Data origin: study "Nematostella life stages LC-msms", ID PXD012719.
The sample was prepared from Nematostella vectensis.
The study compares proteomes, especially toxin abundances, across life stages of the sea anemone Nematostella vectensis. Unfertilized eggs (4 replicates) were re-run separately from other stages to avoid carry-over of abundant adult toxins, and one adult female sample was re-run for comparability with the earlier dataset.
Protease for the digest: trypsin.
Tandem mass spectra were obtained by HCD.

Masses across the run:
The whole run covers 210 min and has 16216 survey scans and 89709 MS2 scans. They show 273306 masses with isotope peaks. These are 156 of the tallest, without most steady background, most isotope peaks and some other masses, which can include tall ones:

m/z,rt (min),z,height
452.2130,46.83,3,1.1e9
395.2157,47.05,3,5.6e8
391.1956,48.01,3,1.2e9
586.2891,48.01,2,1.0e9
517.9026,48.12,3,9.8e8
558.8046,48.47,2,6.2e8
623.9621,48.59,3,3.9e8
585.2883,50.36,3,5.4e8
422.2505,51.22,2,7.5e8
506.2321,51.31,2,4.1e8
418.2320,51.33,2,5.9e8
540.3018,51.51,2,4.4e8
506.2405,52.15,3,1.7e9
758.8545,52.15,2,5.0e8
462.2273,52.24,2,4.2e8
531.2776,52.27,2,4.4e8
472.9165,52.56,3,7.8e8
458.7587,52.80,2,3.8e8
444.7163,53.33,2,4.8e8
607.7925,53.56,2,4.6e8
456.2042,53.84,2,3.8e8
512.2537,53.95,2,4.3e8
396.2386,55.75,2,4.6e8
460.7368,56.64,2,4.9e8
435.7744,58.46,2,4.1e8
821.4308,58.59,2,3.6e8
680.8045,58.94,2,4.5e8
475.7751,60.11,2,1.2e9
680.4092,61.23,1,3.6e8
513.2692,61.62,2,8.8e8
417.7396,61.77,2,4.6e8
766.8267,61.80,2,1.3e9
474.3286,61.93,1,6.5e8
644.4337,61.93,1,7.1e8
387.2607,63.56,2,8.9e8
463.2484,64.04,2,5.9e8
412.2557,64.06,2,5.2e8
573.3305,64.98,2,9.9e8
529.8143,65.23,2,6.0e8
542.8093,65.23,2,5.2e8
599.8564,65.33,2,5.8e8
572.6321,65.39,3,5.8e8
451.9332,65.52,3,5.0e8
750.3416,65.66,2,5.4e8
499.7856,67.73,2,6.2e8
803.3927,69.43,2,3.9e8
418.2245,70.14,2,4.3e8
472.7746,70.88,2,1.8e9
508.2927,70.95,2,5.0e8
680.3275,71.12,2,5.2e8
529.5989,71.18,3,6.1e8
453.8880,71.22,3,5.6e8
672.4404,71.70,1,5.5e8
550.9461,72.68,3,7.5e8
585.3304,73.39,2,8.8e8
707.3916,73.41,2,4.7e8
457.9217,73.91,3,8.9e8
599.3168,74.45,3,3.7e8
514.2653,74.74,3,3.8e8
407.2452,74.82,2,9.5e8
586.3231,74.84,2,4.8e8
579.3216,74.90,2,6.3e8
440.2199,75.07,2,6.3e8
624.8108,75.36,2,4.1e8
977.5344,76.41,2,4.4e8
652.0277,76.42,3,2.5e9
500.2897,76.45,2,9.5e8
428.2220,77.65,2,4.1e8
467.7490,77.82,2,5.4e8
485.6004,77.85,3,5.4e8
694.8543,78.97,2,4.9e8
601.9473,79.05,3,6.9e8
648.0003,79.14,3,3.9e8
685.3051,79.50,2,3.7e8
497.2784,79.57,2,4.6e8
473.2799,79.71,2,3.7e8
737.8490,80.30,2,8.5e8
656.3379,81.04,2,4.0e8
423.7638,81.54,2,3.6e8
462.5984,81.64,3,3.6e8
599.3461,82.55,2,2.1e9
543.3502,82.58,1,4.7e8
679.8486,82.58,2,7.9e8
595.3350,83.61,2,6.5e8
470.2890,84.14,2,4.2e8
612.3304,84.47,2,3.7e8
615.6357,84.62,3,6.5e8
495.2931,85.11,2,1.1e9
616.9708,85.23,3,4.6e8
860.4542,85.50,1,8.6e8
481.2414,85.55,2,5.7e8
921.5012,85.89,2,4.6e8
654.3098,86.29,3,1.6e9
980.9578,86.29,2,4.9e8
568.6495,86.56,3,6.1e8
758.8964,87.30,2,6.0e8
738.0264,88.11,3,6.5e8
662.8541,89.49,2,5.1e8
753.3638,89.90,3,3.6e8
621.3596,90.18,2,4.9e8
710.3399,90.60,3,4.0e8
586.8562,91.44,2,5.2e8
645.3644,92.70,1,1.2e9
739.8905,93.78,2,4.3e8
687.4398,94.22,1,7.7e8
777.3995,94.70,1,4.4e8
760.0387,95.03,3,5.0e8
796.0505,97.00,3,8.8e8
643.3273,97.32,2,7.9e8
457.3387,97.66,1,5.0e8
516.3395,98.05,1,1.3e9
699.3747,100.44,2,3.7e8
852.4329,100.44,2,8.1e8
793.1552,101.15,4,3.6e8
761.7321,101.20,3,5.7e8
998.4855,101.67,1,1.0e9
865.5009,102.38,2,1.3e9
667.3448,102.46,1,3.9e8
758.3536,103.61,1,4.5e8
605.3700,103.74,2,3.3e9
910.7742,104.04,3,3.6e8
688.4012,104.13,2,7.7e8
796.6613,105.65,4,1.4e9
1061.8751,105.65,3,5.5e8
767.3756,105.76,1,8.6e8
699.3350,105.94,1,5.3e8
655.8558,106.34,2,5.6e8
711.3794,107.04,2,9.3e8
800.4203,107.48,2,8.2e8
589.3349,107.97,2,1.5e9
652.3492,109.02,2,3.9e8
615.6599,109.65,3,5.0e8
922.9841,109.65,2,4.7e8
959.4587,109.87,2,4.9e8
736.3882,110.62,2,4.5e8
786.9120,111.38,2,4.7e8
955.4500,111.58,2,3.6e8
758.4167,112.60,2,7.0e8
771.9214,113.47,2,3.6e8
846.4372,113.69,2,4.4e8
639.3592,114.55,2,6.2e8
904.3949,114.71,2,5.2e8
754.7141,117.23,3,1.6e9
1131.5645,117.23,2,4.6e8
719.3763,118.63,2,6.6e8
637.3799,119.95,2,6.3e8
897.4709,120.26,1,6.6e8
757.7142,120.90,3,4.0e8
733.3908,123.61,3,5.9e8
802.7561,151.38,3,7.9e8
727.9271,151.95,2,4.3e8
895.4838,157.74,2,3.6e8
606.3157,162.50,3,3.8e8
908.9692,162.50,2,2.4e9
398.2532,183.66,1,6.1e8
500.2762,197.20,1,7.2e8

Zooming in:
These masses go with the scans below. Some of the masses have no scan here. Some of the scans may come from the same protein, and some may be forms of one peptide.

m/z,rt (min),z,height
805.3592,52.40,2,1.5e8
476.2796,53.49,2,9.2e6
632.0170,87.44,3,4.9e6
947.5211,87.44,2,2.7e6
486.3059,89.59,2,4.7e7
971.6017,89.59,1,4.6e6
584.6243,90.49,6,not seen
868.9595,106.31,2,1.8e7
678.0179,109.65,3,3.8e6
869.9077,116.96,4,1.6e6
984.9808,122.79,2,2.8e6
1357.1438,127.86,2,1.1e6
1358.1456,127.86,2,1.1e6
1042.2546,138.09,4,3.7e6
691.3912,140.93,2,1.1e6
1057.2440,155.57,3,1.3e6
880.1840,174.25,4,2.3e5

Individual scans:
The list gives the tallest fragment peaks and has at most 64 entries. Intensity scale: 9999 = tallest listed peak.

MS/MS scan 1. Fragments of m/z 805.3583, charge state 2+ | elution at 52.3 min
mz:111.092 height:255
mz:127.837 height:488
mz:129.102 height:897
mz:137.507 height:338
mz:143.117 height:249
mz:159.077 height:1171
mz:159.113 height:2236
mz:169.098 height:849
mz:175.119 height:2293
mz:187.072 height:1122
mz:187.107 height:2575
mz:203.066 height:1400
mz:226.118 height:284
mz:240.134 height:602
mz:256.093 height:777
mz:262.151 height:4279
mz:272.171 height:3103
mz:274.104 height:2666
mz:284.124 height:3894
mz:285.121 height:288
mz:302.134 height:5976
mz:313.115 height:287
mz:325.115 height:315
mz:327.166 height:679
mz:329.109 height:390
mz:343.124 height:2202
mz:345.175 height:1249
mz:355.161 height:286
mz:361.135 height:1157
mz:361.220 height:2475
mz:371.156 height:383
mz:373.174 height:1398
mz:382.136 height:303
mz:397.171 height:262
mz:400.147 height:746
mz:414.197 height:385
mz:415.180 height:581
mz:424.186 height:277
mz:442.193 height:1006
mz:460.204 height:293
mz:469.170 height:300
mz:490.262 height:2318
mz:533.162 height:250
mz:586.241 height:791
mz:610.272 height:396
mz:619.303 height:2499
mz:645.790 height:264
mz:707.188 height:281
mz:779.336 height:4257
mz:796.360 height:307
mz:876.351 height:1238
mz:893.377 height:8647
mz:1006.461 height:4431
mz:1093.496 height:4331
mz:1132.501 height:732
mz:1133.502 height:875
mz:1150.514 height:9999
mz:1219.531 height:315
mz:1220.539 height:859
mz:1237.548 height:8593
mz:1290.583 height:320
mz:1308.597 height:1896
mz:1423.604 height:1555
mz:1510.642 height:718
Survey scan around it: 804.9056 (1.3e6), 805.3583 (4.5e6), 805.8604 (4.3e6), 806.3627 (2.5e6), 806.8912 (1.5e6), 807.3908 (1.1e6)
Peptide matches: no peptide assigned

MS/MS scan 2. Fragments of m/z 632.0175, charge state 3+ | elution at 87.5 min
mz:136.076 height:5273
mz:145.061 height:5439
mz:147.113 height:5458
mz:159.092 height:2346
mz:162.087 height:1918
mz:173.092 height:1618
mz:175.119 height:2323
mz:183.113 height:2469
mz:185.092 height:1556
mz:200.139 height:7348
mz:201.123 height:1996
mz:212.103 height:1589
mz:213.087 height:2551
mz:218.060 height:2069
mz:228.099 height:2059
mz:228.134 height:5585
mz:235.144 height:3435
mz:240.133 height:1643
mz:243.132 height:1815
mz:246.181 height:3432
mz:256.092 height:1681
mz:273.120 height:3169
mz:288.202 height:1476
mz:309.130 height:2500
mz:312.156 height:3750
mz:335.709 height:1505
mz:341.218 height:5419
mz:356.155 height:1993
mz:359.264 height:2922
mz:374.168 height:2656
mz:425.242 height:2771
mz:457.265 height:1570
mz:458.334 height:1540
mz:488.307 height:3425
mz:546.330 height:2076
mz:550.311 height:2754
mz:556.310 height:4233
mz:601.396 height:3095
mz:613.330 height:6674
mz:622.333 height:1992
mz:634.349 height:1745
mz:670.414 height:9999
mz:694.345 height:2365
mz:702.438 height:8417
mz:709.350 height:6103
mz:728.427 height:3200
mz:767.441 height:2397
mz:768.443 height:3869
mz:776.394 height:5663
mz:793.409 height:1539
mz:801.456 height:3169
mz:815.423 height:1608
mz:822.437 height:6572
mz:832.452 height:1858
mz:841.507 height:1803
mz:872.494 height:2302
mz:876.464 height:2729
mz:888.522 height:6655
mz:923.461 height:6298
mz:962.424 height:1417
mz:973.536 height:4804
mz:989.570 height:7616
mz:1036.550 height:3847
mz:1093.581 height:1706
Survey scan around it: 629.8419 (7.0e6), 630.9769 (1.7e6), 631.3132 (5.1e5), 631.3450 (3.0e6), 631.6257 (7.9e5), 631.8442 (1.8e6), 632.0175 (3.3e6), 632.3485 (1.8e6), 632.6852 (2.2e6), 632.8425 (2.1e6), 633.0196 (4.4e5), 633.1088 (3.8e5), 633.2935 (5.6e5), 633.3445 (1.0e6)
Peptide matches:
1) KPPEEQIVTAMPDVIVK | near certain
Fragment matches: 147.113 (y1); 246.181 (y2); 312.156 (internal PDV); 335.709 (y6++); 341.218 (internal QIV); 359.264 (y3); 425.242 (internal PDVI); 458.334 (y4); 670.414 (y6); 694.345 (internal PPEEQI); 709.350 (b6); 801.456 (y7); 822.437 (b7); 872.494 (y8); 973.536 (y9); 1093.581 (b10)

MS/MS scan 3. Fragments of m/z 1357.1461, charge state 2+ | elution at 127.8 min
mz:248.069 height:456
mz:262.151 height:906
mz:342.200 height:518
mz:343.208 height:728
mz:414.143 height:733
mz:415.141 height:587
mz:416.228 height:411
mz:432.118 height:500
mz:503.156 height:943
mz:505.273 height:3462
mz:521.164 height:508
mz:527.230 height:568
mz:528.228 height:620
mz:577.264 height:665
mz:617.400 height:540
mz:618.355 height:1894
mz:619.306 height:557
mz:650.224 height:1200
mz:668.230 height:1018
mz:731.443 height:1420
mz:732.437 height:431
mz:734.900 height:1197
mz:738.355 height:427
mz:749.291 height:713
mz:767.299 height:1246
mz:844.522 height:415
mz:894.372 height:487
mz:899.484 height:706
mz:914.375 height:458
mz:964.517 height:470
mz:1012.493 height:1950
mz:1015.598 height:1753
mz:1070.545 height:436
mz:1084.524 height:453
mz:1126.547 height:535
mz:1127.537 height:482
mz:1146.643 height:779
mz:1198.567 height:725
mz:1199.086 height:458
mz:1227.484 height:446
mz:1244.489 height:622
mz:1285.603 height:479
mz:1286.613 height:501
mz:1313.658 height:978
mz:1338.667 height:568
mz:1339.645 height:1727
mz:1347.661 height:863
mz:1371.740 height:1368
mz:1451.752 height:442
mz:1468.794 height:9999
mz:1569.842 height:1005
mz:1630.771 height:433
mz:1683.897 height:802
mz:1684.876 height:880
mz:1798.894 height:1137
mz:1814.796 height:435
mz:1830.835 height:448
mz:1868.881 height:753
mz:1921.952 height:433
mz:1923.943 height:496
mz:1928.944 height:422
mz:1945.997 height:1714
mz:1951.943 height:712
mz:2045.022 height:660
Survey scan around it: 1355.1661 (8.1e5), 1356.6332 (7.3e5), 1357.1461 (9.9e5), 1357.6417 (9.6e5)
Peptide matches:
1) SC(+57.02)SDAFVFDNTPPQMGNIIIGSVSR isolated at M+1 | near certain
Fragment matches: 248.069 (b2); 262.151 (y2); 343.208 (y3-H2O); 432.118 (b4-H2O); 503.156 (b5-H2O); 505.273 (y5); 521.164 (b5); 618.355 (y6); 650.224 (b6-H2O); 668.230 (b6); 731.443 (y7); 734.900 (y14++); 749.291 (b7-H2O); 767.299 (b7); 844.522 (y8); 914.375 (b8); 1015.598 (y10); 1146.643 (y11); 1244.489 (b11); 1371.740 (y13); 1451.752 (y14-NH3); 1468.794 (y14); 1569.842 (y15); 1683.897 (y16); 1798.894 (y17); 1928.944 (y18-NH3); 1945.997 (y18); 2045.022 (y19)

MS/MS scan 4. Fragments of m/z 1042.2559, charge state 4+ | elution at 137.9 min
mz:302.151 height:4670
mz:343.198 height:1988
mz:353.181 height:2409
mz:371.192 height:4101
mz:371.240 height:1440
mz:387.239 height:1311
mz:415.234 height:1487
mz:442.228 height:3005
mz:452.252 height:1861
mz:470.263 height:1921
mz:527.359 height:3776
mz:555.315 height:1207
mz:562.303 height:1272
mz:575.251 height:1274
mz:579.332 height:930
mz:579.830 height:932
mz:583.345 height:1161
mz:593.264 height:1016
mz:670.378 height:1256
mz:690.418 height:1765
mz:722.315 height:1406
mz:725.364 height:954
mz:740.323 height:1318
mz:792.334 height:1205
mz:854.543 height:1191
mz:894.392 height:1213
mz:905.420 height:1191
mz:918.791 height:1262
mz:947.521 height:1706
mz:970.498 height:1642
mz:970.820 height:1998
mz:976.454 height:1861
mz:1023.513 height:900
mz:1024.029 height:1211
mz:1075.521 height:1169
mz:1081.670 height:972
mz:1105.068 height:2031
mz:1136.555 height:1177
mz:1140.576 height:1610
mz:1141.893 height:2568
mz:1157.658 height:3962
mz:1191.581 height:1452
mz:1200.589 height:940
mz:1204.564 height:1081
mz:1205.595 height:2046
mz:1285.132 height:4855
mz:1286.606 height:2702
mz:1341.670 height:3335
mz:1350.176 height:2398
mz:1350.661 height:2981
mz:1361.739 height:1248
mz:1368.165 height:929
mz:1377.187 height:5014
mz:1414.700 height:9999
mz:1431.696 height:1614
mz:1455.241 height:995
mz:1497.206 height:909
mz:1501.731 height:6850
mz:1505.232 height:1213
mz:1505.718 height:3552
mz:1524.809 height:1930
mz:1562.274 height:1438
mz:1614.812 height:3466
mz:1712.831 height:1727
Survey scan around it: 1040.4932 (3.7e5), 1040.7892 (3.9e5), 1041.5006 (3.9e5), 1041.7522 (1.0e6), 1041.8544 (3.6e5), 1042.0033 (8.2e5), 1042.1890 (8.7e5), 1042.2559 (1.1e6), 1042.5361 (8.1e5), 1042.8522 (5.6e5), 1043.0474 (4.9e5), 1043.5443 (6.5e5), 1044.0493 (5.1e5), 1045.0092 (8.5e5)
Peptide matches:
1) FTAESGFPGFIFYGDESLGDHNHIYGFPIQEYPGLLK isolated at M+3 | likely
2) FTAESGFPGFIFYGDESLGDHN(+0.98)HIYGFPIQEYPGLLK isolated at M+2 | long shot
Fragment matches for the first candidate: 302.151 (b3-H2O); 353.181 (internal IQE-H2O); 371.192 (internal IQE); 415.234 (internal PGFI); 527.359 (y5); 562.303 (internal PGFIF); 575.251 (b6-H2O); 579.332 (y10++); 579.830 (y10++ iso1); 593.264 (b6); 690.418 (y6); 722.315 (b7-H2O); 725.364 (internal PGFIFY); 740.323 (b7); 894.392 (b9); 947.521 (y8); 1136.555 (b11-H2O); 1141.893 (y30+++); 1157.658 (y10); 1341.670 (y24-NH3++); 1350.176 (y24++); 1361.739 (y12); 1431.696 (y25++); 1505.232 (y26++); 1524.809 (y13)

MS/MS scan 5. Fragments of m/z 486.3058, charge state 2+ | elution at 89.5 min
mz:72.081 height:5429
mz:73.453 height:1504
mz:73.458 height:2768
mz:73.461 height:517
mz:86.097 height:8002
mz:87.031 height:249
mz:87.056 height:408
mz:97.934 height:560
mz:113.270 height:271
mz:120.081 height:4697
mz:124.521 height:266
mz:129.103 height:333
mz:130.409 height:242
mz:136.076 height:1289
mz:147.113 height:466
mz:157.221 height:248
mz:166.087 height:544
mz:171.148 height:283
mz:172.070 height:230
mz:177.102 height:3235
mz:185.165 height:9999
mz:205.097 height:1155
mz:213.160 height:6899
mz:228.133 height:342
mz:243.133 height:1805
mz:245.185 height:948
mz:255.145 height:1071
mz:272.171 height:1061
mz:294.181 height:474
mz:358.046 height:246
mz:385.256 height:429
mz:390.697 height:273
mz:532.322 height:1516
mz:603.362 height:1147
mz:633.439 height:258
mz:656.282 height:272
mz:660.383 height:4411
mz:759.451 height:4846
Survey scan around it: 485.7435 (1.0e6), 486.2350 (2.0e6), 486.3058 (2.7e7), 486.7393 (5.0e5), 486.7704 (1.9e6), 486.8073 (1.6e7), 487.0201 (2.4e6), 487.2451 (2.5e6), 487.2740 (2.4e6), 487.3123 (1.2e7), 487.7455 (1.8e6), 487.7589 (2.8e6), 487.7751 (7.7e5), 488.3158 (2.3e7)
Peptide matches:
1) LVVGAFIPR | near certain
Fragment matches: 72.081 (imm V); 86.097 (imm L/I); 120.081 (imm F); 185.165 (a2); 213.160 (b2); 228.133 (internal VGA); 255.145 (y2-NH3); 272.171 (y2); 385.256 (y3); 532.322 (y4); 603.362 (y5); 660.383 (y6); 759.451 (y7)

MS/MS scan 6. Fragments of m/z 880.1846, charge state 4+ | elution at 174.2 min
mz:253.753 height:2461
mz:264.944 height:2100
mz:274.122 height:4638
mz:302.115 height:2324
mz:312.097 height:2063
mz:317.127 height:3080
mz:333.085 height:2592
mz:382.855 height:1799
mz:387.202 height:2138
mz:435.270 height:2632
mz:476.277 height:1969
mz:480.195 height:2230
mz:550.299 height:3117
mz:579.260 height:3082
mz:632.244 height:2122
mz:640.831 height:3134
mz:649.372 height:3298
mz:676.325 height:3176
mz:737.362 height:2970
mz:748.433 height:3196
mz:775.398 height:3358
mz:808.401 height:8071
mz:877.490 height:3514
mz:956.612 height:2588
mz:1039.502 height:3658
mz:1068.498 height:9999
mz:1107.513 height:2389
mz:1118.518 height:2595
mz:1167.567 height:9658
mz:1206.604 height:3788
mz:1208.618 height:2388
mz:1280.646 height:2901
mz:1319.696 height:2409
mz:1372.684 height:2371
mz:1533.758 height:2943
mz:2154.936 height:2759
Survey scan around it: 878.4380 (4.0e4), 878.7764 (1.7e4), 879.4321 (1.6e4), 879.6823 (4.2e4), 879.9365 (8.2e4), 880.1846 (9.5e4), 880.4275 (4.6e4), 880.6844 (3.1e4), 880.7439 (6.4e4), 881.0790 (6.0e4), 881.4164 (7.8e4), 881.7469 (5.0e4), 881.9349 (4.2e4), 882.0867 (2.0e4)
Peptide matches:
1) DLTPDHEFLVLAC(+57.02)DGIWDVLSNQEVVDFIR isolated at M+2 | very likely
Fragment matches: 302.115 (internal WD); 333.085 (internal C(+57.02)DG); 435.270 (y3); 550.299 (y4); 640.831 (b11++); 649.372 (y5); 748.433 (y6); 877.490 (y7); 1068.498 (b9); 1118.518 (y19++); 1167.567 (b10); 1206.604 (y10); 1280.646 (b11); 1319.696 (y11)

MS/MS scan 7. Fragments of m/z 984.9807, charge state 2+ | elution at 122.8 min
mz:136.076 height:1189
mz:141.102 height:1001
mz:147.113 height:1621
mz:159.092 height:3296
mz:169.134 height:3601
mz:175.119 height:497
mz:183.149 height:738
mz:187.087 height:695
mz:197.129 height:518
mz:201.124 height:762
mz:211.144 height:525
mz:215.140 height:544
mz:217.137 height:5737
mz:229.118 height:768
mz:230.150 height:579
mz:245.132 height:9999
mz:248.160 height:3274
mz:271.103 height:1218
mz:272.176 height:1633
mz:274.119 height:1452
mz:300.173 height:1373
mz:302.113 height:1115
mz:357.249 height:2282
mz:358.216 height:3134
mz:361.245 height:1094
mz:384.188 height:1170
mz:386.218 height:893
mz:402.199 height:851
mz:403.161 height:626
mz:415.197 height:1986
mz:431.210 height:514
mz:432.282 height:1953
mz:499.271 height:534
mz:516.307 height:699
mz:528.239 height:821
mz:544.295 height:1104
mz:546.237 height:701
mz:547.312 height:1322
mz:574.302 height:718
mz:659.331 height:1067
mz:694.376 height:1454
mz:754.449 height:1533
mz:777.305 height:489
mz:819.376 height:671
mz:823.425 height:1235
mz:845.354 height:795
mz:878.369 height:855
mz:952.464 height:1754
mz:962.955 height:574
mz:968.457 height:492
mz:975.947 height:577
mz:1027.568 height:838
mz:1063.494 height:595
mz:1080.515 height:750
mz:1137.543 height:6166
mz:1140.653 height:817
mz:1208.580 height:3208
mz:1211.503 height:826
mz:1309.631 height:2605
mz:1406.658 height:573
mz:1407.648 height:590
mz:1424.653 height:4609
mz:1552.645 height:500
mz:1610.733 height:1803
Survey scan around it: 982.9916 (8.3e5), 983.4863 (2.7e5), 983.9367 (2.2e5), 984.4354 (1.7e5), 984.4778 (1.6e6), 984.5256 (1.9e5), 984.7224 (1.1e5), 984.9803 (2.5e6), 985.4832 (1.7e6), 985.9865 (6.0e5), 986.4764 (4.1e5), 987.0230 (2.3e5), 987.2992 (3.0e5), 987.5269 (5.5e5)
Peptide matches: unknown

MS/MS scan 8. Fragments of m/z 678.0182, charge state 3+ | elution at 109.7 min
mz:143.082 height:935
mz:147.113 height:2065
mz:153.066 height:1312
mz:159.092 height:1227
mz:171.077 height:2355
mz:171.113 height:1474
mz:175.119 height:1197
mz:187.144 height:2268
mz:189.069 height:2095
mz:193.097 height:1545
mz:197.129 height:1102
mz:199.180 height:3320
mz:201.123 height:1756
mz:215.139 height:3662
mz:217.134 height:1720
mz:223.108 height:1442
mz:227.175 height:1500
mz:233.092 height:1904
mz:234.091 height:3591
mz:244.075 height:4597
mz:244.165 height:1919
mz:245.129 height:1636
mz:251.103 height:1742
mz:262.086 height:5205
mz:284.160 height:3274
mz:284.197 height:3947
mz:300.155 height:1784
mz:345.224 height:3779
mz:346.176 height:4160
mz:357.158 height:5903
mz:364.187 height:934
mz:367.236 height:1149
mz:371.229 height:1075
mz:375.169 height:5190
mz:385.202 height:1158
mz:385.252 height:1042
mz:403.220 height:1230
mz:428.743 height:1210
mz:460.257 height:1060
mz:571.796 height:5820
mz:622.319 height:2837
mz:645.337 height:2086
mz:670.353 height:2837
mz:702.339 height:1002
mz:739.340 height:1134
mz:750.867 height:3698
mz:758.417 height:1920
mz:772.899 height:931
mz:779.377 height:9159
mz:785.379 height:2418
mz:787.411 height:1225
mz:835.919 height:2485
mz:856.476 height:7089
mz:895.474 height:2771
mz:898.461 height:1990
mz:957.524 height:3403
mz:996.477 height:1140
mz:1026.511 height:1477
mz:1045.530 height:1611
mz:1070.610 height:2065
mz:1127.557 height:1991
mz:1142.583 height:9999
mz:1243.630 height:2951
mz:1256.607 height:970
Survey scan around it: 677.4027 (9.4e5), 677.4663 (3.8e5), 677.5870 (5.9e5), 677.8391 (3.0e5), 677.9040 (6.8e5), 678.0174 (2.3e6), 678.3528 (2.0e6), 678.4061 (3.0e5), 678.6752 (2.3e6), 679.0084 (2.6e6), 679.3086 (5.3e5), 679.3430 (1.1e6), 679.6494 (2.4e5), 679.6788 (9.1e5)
Peptide matches:
1) C(+57.02)TLISTITPFIDHESGIK | near certain
Fragment matches: 147.113 (y1); 234.091 (a2); 244.075 (b2-H2O); 262.086 (b2); 346.176 (internal TPF); 357.158 (b3-H2O); 375.169 (b3); 403.220 (internal STIT); 571.796 (y10++); 622.319 (y11++); 670.353 (y6); 739.340 (internal PFIDHE); 772.899 (y14++); 785.379 (y7); 898.461 (y8); 1045.530 (y9); 1142.583 (y10); 1243.630 (y11)
Likely interfering peptide: YSLIGPFETMHLNADGIR (3+), giving 175.119 (y1); 251.103 (b2); 345.224 (y3); 364.187 (b3); 758.417 (y7); 895.474 (y8); 1026.511 (y9); 1127.557 (y10); 1256.607 (y11)

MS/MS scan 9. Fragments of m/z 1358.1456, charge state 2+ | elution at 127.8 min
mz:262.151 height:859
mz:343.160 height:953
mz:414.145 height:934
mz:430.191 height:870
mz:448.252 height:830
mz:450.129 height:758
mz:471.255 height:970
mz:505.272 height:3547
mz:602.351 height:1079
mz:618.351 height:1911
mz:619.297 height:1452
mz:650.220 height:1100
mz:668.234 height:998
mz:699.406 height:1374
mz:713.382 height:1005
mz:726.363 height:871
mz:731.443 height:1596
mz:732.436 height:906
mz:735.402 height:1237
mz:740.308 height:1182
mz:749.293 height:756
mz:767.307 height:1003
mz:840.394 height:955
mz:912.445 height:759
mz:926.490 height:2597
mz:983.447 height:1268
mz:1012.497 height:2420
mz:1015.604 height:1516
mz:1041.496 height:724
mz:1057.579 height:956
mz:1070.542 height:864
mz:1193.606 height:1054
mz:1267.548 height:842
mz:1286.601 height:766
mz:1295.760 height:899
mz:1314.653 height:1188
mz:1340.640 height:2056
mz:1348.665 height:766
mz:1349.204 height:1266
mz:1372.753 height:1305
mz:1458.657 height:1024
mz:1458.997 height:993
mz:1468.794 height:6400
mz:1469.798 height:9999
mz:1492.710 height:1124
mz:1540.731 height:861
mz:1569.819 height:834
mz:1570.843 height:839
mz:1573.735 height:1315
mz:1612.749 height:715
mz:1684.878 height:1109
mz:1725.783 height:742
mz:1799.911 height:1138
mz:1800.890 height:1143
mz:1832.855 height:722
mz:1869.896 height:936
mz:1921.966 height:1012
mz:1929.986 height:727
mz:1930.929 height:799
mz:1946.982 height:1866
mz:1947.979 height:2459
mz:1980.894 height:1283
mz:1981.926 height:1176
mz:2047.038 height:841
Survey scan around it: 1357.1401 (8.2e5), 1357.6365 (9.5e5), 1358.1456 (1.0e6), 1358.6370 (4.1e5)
Peptide matches:
1) SC(+57.02)SDAFVFDN(+0.98)TPPQMGNIIIGSVSR isolated at M+2 | likely
2) SC(+57.02)SDAFVFDNTPPQ(+0.98)MGNIIIGSVSR isolated at M+2 | long shot
Fragment matches for the first candidate: 262.151 (y2); 448.252 (y4); 450.129 (b4); 505.272 (y5); 618.351 (y6); 650.220 (b6-H2O); 668.234 (b6); 731.443 (y7); 749.293 (b7-H2O); 767.307 (b7); 1015.604 (y10); 1468.794 (y14); 1469.798 (y14 iso1); 1569.819 (y15); 1684.878 (y16); 1799.911 (y17); 1946.982 (y18); 1947.979 (y18 iso1)

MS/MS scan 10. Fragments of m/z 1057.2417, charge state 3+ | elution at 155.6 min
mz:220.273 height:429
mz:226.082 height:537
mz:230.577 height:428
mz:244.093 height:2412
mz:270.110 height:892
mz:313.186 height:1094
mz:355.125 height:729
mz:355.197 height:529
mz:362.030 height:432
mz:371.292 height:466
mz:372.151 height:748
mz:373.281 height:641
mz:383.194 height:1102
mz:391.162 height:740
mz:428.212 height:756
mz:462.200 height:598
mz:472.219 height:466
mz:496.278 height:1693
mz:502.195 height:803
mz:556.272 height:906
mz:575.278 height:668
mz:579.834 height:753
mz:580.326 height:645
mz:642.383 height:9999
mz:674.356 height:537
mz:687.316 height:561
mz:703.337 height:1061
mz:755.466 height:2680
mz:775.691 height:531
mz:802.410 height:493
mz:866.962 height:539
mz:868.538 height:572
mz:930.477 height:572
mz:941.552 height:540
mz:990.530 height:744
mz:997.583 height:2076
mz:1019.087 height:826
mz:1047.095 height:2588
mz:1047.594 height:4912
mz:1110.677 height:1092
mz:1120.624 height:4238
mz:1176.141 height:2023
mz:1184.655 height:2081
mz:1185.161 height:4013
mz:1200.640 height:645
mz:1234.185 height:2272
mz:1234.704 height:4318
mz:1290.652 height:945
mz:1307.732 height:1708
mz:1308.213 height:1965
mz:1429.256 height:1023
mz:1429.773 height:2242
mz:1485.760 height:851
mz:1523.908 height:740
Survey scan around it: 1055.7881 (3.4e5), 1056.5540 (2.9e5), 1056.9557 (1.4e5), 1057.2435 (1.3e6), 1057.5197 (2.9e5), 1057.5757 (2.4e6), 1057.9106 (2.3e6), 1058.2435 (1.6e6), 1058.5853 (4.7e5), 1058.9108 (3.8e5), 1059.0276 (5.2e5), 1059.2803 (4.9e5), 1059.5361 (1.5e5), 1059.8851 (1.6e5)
Peptide matches:
1) ALQDQFVQFGGVLQDGEKVLEIIPGDIIK | near certain
Fragment matches: 244.093 (internal QD); 270.110 (internal PGD); 313.186 (b3); 372.151 (internal QDQ); 373.281 (y3); 383.194 (internal IPGD); 391.162 (internal DQF); 428.212 (b4); 496.278 (internal PGDII); 556.272 (b5); 642.383 (y6); 703.337 (b6); 755.466 (y7); 802.410 (b7); 868.538 (y8); 930.477 (b8); 997.583 (y9); 1047.095 (y20++); 1047.594 (y20++ iso1); 1110.677 (y10); 1120.624 (y21++); 1176.141 (y22-NH3++); 1184.655 (y22++); 1185.161 (y22++ iso1); 1234.185 (y23++); 1290.652 (b12); 1307.732 (y24++); 1429.256 (y26++); 1523.908 (y14)

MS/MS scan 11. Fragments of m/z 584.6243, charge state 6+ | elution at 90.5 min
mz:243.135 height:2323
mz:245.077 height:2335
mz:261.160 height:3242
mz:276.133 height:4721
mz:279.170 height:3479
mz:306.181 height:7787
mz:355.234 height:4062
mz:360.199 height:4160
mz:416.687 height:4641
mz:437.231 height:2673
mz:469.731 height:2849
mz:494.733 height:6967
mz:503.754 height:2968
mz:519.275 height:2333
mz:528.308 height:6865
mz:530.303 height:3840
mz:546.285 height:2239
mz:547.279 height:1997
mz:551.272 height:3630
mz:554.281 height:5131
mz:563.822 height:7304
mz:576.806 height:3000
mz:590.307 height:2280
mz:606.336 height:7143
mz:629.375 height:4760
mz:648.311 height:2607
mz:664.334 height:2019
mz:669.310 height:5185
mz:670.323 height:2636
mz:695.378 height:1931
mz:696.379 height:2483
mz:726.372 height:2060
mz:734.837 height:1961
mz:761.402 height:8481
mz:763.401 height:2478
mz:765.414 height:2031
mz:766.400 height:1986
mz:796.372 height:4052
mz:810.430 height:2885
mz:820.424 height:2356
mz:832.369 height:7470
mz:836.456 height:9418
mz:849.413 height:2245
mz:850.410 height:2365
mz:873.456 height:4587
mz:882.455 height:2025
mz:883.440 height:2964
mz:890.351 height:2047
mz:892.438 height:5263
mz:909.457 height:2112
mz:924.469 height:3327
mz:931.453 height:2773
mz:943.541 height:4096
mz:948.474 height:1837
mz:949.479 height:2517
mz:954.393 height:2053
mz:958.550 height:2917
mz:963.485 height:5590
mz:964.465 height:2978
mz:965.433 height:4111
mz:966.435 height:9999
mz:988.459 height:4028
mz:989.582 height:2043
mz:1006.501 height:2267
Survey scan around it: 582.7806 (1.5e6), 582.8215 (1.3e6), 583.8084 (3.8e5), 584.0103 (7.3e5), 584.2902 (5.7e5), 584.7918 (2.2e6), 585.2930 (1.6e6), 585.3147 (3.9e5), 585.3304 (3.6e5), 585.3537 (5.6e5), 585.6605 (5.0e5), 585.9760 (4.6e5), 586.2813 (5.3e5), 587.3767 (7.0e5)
Peptide matches:
1) INMEDAHTEILSLKEDKNTAFLGVYDGHGGAR isolated at M+1 | toss-up
Fragment matches: 360.199 (y4); 416.687 (y8++); 494.733 (y10++); 551.272 (y11++); 554.281 (y6); 669.310 (y7); 832.369 (y8); 931.453 (y9); 988.459 (y10)

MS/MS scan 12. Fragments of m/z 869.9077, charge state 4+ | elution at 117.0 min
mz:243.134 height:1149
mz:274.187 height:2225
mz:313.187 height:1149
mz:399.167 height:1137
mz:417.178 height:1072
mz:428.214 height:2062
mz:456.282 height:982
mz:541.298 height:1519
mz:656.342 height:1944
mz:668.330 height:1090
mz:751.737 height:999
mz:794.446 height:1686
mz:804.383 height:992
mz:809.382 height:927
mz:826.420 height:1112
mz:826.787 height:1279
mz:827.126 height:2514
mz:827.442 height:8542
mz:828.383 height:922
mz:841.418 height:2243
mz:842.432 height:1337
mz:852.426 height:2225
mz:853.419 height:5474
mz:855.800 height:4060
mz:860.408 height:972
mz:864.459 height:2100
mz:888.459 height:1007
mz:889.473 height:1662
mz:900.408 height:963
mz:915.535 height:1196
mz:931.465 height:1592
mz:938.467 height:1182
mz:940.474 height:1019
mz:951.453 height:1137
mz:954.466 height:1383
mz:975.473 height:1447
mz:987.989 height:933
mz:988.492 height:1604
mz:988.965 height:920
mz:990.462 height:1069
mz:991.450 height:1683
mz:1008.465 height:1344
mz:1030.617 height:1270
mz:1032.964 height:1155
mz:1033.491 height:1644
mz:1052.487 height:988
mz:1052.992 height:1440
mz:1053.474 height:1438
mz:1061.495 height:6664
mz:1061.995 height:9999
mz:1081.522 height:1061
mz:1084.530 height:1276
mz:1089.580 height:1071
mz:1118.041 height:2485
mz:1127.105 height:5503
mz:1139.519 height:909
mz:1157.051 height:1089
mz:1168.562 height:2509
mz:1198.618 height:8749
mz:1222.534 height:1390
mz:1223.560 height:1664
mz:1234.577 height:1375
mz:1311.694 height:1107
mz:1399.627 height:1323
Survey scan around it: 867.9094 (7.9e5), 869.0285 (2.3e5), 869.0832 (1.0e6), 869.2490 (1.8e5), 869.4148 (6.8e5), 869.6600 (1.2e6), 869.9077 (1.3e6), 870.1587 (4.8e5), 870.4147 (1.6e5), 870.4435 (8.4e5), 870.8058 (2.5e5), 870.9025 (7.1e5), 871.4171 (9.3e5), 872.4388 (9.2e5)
Peptide matches:
1) IGNSGESLSYMTLGDTLQAHWEAIEDHESGVK isolated at M+2 | very likely
Fragment matches: 313.187 (internal LQA); 656.342 (y6); 804.383 (y14++); 828.383 (b9-NH3); 900.408 (y8); 975.473 (y17++); 990.462 (b10-H2O); 991.450 (b10-NH3); 1008.465 (b10); 1052.487 (y19-H2O++); 1052.992 (y19-NH3++); 1061.495 (y19++); 1061.995 (y19++ iso1); 1084.530 (y10); 1118.041 (y20++); 1139.519 (b11); 1168.562 (y21++); 1222.534 (b12-H2O)

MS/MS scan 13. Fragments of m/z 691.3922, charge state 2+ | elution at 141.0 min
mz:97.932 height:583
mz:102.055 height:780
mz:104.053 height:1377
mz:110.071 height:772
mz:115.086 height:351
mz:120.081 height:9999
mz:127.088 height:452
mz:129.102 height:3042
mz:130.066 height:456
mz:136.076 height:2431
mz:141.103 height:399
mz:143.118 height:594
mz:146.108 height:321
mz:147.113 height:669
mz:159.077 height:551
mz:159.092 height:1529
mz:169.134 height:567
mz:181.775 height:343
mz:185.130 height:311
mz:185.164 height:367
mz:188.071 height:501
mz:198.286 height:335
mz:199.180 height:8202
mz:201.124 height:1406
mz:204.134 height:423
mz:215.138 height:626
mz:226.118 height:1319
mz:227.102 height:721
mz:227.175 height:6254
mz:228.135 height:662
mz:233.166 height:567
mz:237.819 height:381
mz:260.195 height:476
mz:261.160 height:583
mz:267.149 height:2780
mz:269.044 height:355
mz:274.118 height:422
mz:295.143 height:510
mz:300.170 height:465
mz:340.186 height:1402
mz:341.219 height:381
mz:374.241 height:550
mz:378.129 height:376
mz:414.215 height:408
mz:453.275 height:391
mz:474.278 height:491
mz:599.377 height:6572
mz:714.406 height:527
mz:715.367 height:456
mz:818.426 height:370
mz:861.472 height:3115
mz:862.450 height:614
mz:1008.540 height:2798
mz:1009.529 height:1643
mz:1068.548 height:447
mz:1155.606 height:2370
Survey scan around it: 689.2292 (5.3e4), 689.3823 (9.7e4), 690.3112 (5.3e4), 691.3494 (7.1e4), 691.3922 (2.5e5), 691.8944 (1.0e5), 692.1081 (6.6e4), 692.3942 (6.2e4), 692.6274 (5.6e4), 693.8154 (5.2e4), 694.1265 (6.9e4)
Peptide matches:
1) ILFFFDPELIK | near certain
Fragment matches: 102.055 (imm E); 120.081 (imm F); 129.102 (y1-H2O); 147.113 (y1); 199.180 (a2); 227.102 (internal PE); 227.175 (b2); 233.166 (internal LF-CO); 260.195 (y2); 261.160 (internal LF); 267.149 (internal FF-CO); 295.143 (internal FF); 340.186 (internal PEL); 374.241 (b3); 599.377 (y5); 714.406 (y6); 861.472 (y7); 862.450 (b7-H2O); 1008.540 (y8); 1155.606 (y9)

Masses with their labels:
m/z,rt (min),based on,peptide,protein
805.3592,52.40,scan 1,not assigned,-
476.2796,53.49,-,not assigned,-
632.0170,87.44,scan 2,KPPEEQIVTAMPDVIVK,protein-serine/threonine phosphatase (A7S778)
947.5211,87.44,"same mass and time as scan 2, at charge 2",KPPEEQIVTAMPDVIVK,protein-serine/threonine phosphatase (A7S778)
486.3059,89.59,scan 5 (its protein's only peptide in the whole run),LVVGAFIPR,Thyroglobulin type-1 domain-containing protein (A7S7C2) (rests on one peptide)
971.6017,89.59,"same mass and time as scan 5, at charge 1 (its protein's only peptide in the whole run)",LVVGAFIPR,Thyroglobulin type-1 domain-containing protein (A7S7C2) (rests on one peptide)
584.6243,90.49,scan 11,INMEDAHTEILSLKEDKNTAFLGVYDGHGGAR isolated at M+1 (uncertain),"protein-serine/threonine phosphatase (A7S778), if the peptide is right"
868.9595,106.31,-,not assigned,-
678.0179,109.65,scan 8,C(+57.02)TLISTITPFIDHESGIK,Uncharacterized protein (A7SGB4)
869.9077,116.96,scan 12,IGNSGESLSYMTLGDTLQAHWEAIEDHESGVK isolated at M+2,Uncharacterized protein (A7SGB4)
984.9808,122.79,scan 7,not assigned,-
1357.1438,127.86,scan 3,SC(+57.02)SDAFVFDNTPPQMGNIIIGSVSR isolated at M+1,Uncharacterized protein (A7SGB4)
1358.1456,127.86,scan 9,SC(+57.02)SDAFVFDN(+0.98)TPPQMGNIIIGSVSR isolated at M+2 (uncertain),Uncharacterized protein (A7SGB4)
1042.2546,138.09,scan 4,FTAESGFPGFIFYGDESLGDHNHIYGFPIQEYPGLLK isolated at M+3 (uncertain),FAD dependent oxidoreductase domain-containing protein (A7RWL6)
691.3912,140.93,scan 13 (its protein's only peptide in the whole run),ILFFFDPELIK,Phosphatidylserine synthase (A7SUJ0) (rests on one peptide)
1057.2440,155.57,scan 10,ALQDQFVQFGGVLQDGEKVLEIIPGDIIK,FAD dependent oxidoreductase domain-containing protein (A7RWL6)
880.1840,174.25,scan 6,DLTPDHEFLVLAC(+57.02)DGIWDVLSNQEVVDFIR isolated at M+2,protein-serine/threonine phosphatase (A7S778)

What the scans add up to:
- Scans 2 and 6: 2 peptides of protein-serine/threonine phosphatase (NEMVEDRAFT_v1g167304, A7S778). These scans cover residues 198-244 of its 318 residues. Scan 11 may belong here too.
- Scans 3, 8, 9 and 12: 3 peptides of Uncharacterized protein (NEMVEDRAFT_v1g211848, A7SGB4). These scans cover residues 1504-1528, 1739-1770 and 2522-2539 of its 2737 residues.
- Scans 4 and 10: 2 peptides of FAD dependent oxidoreductase domain-containing protein (NEMVEDRAFT_v1g163554, A7RWL6). These scans cover residues 156-184 and 236-272 of its 393 residues.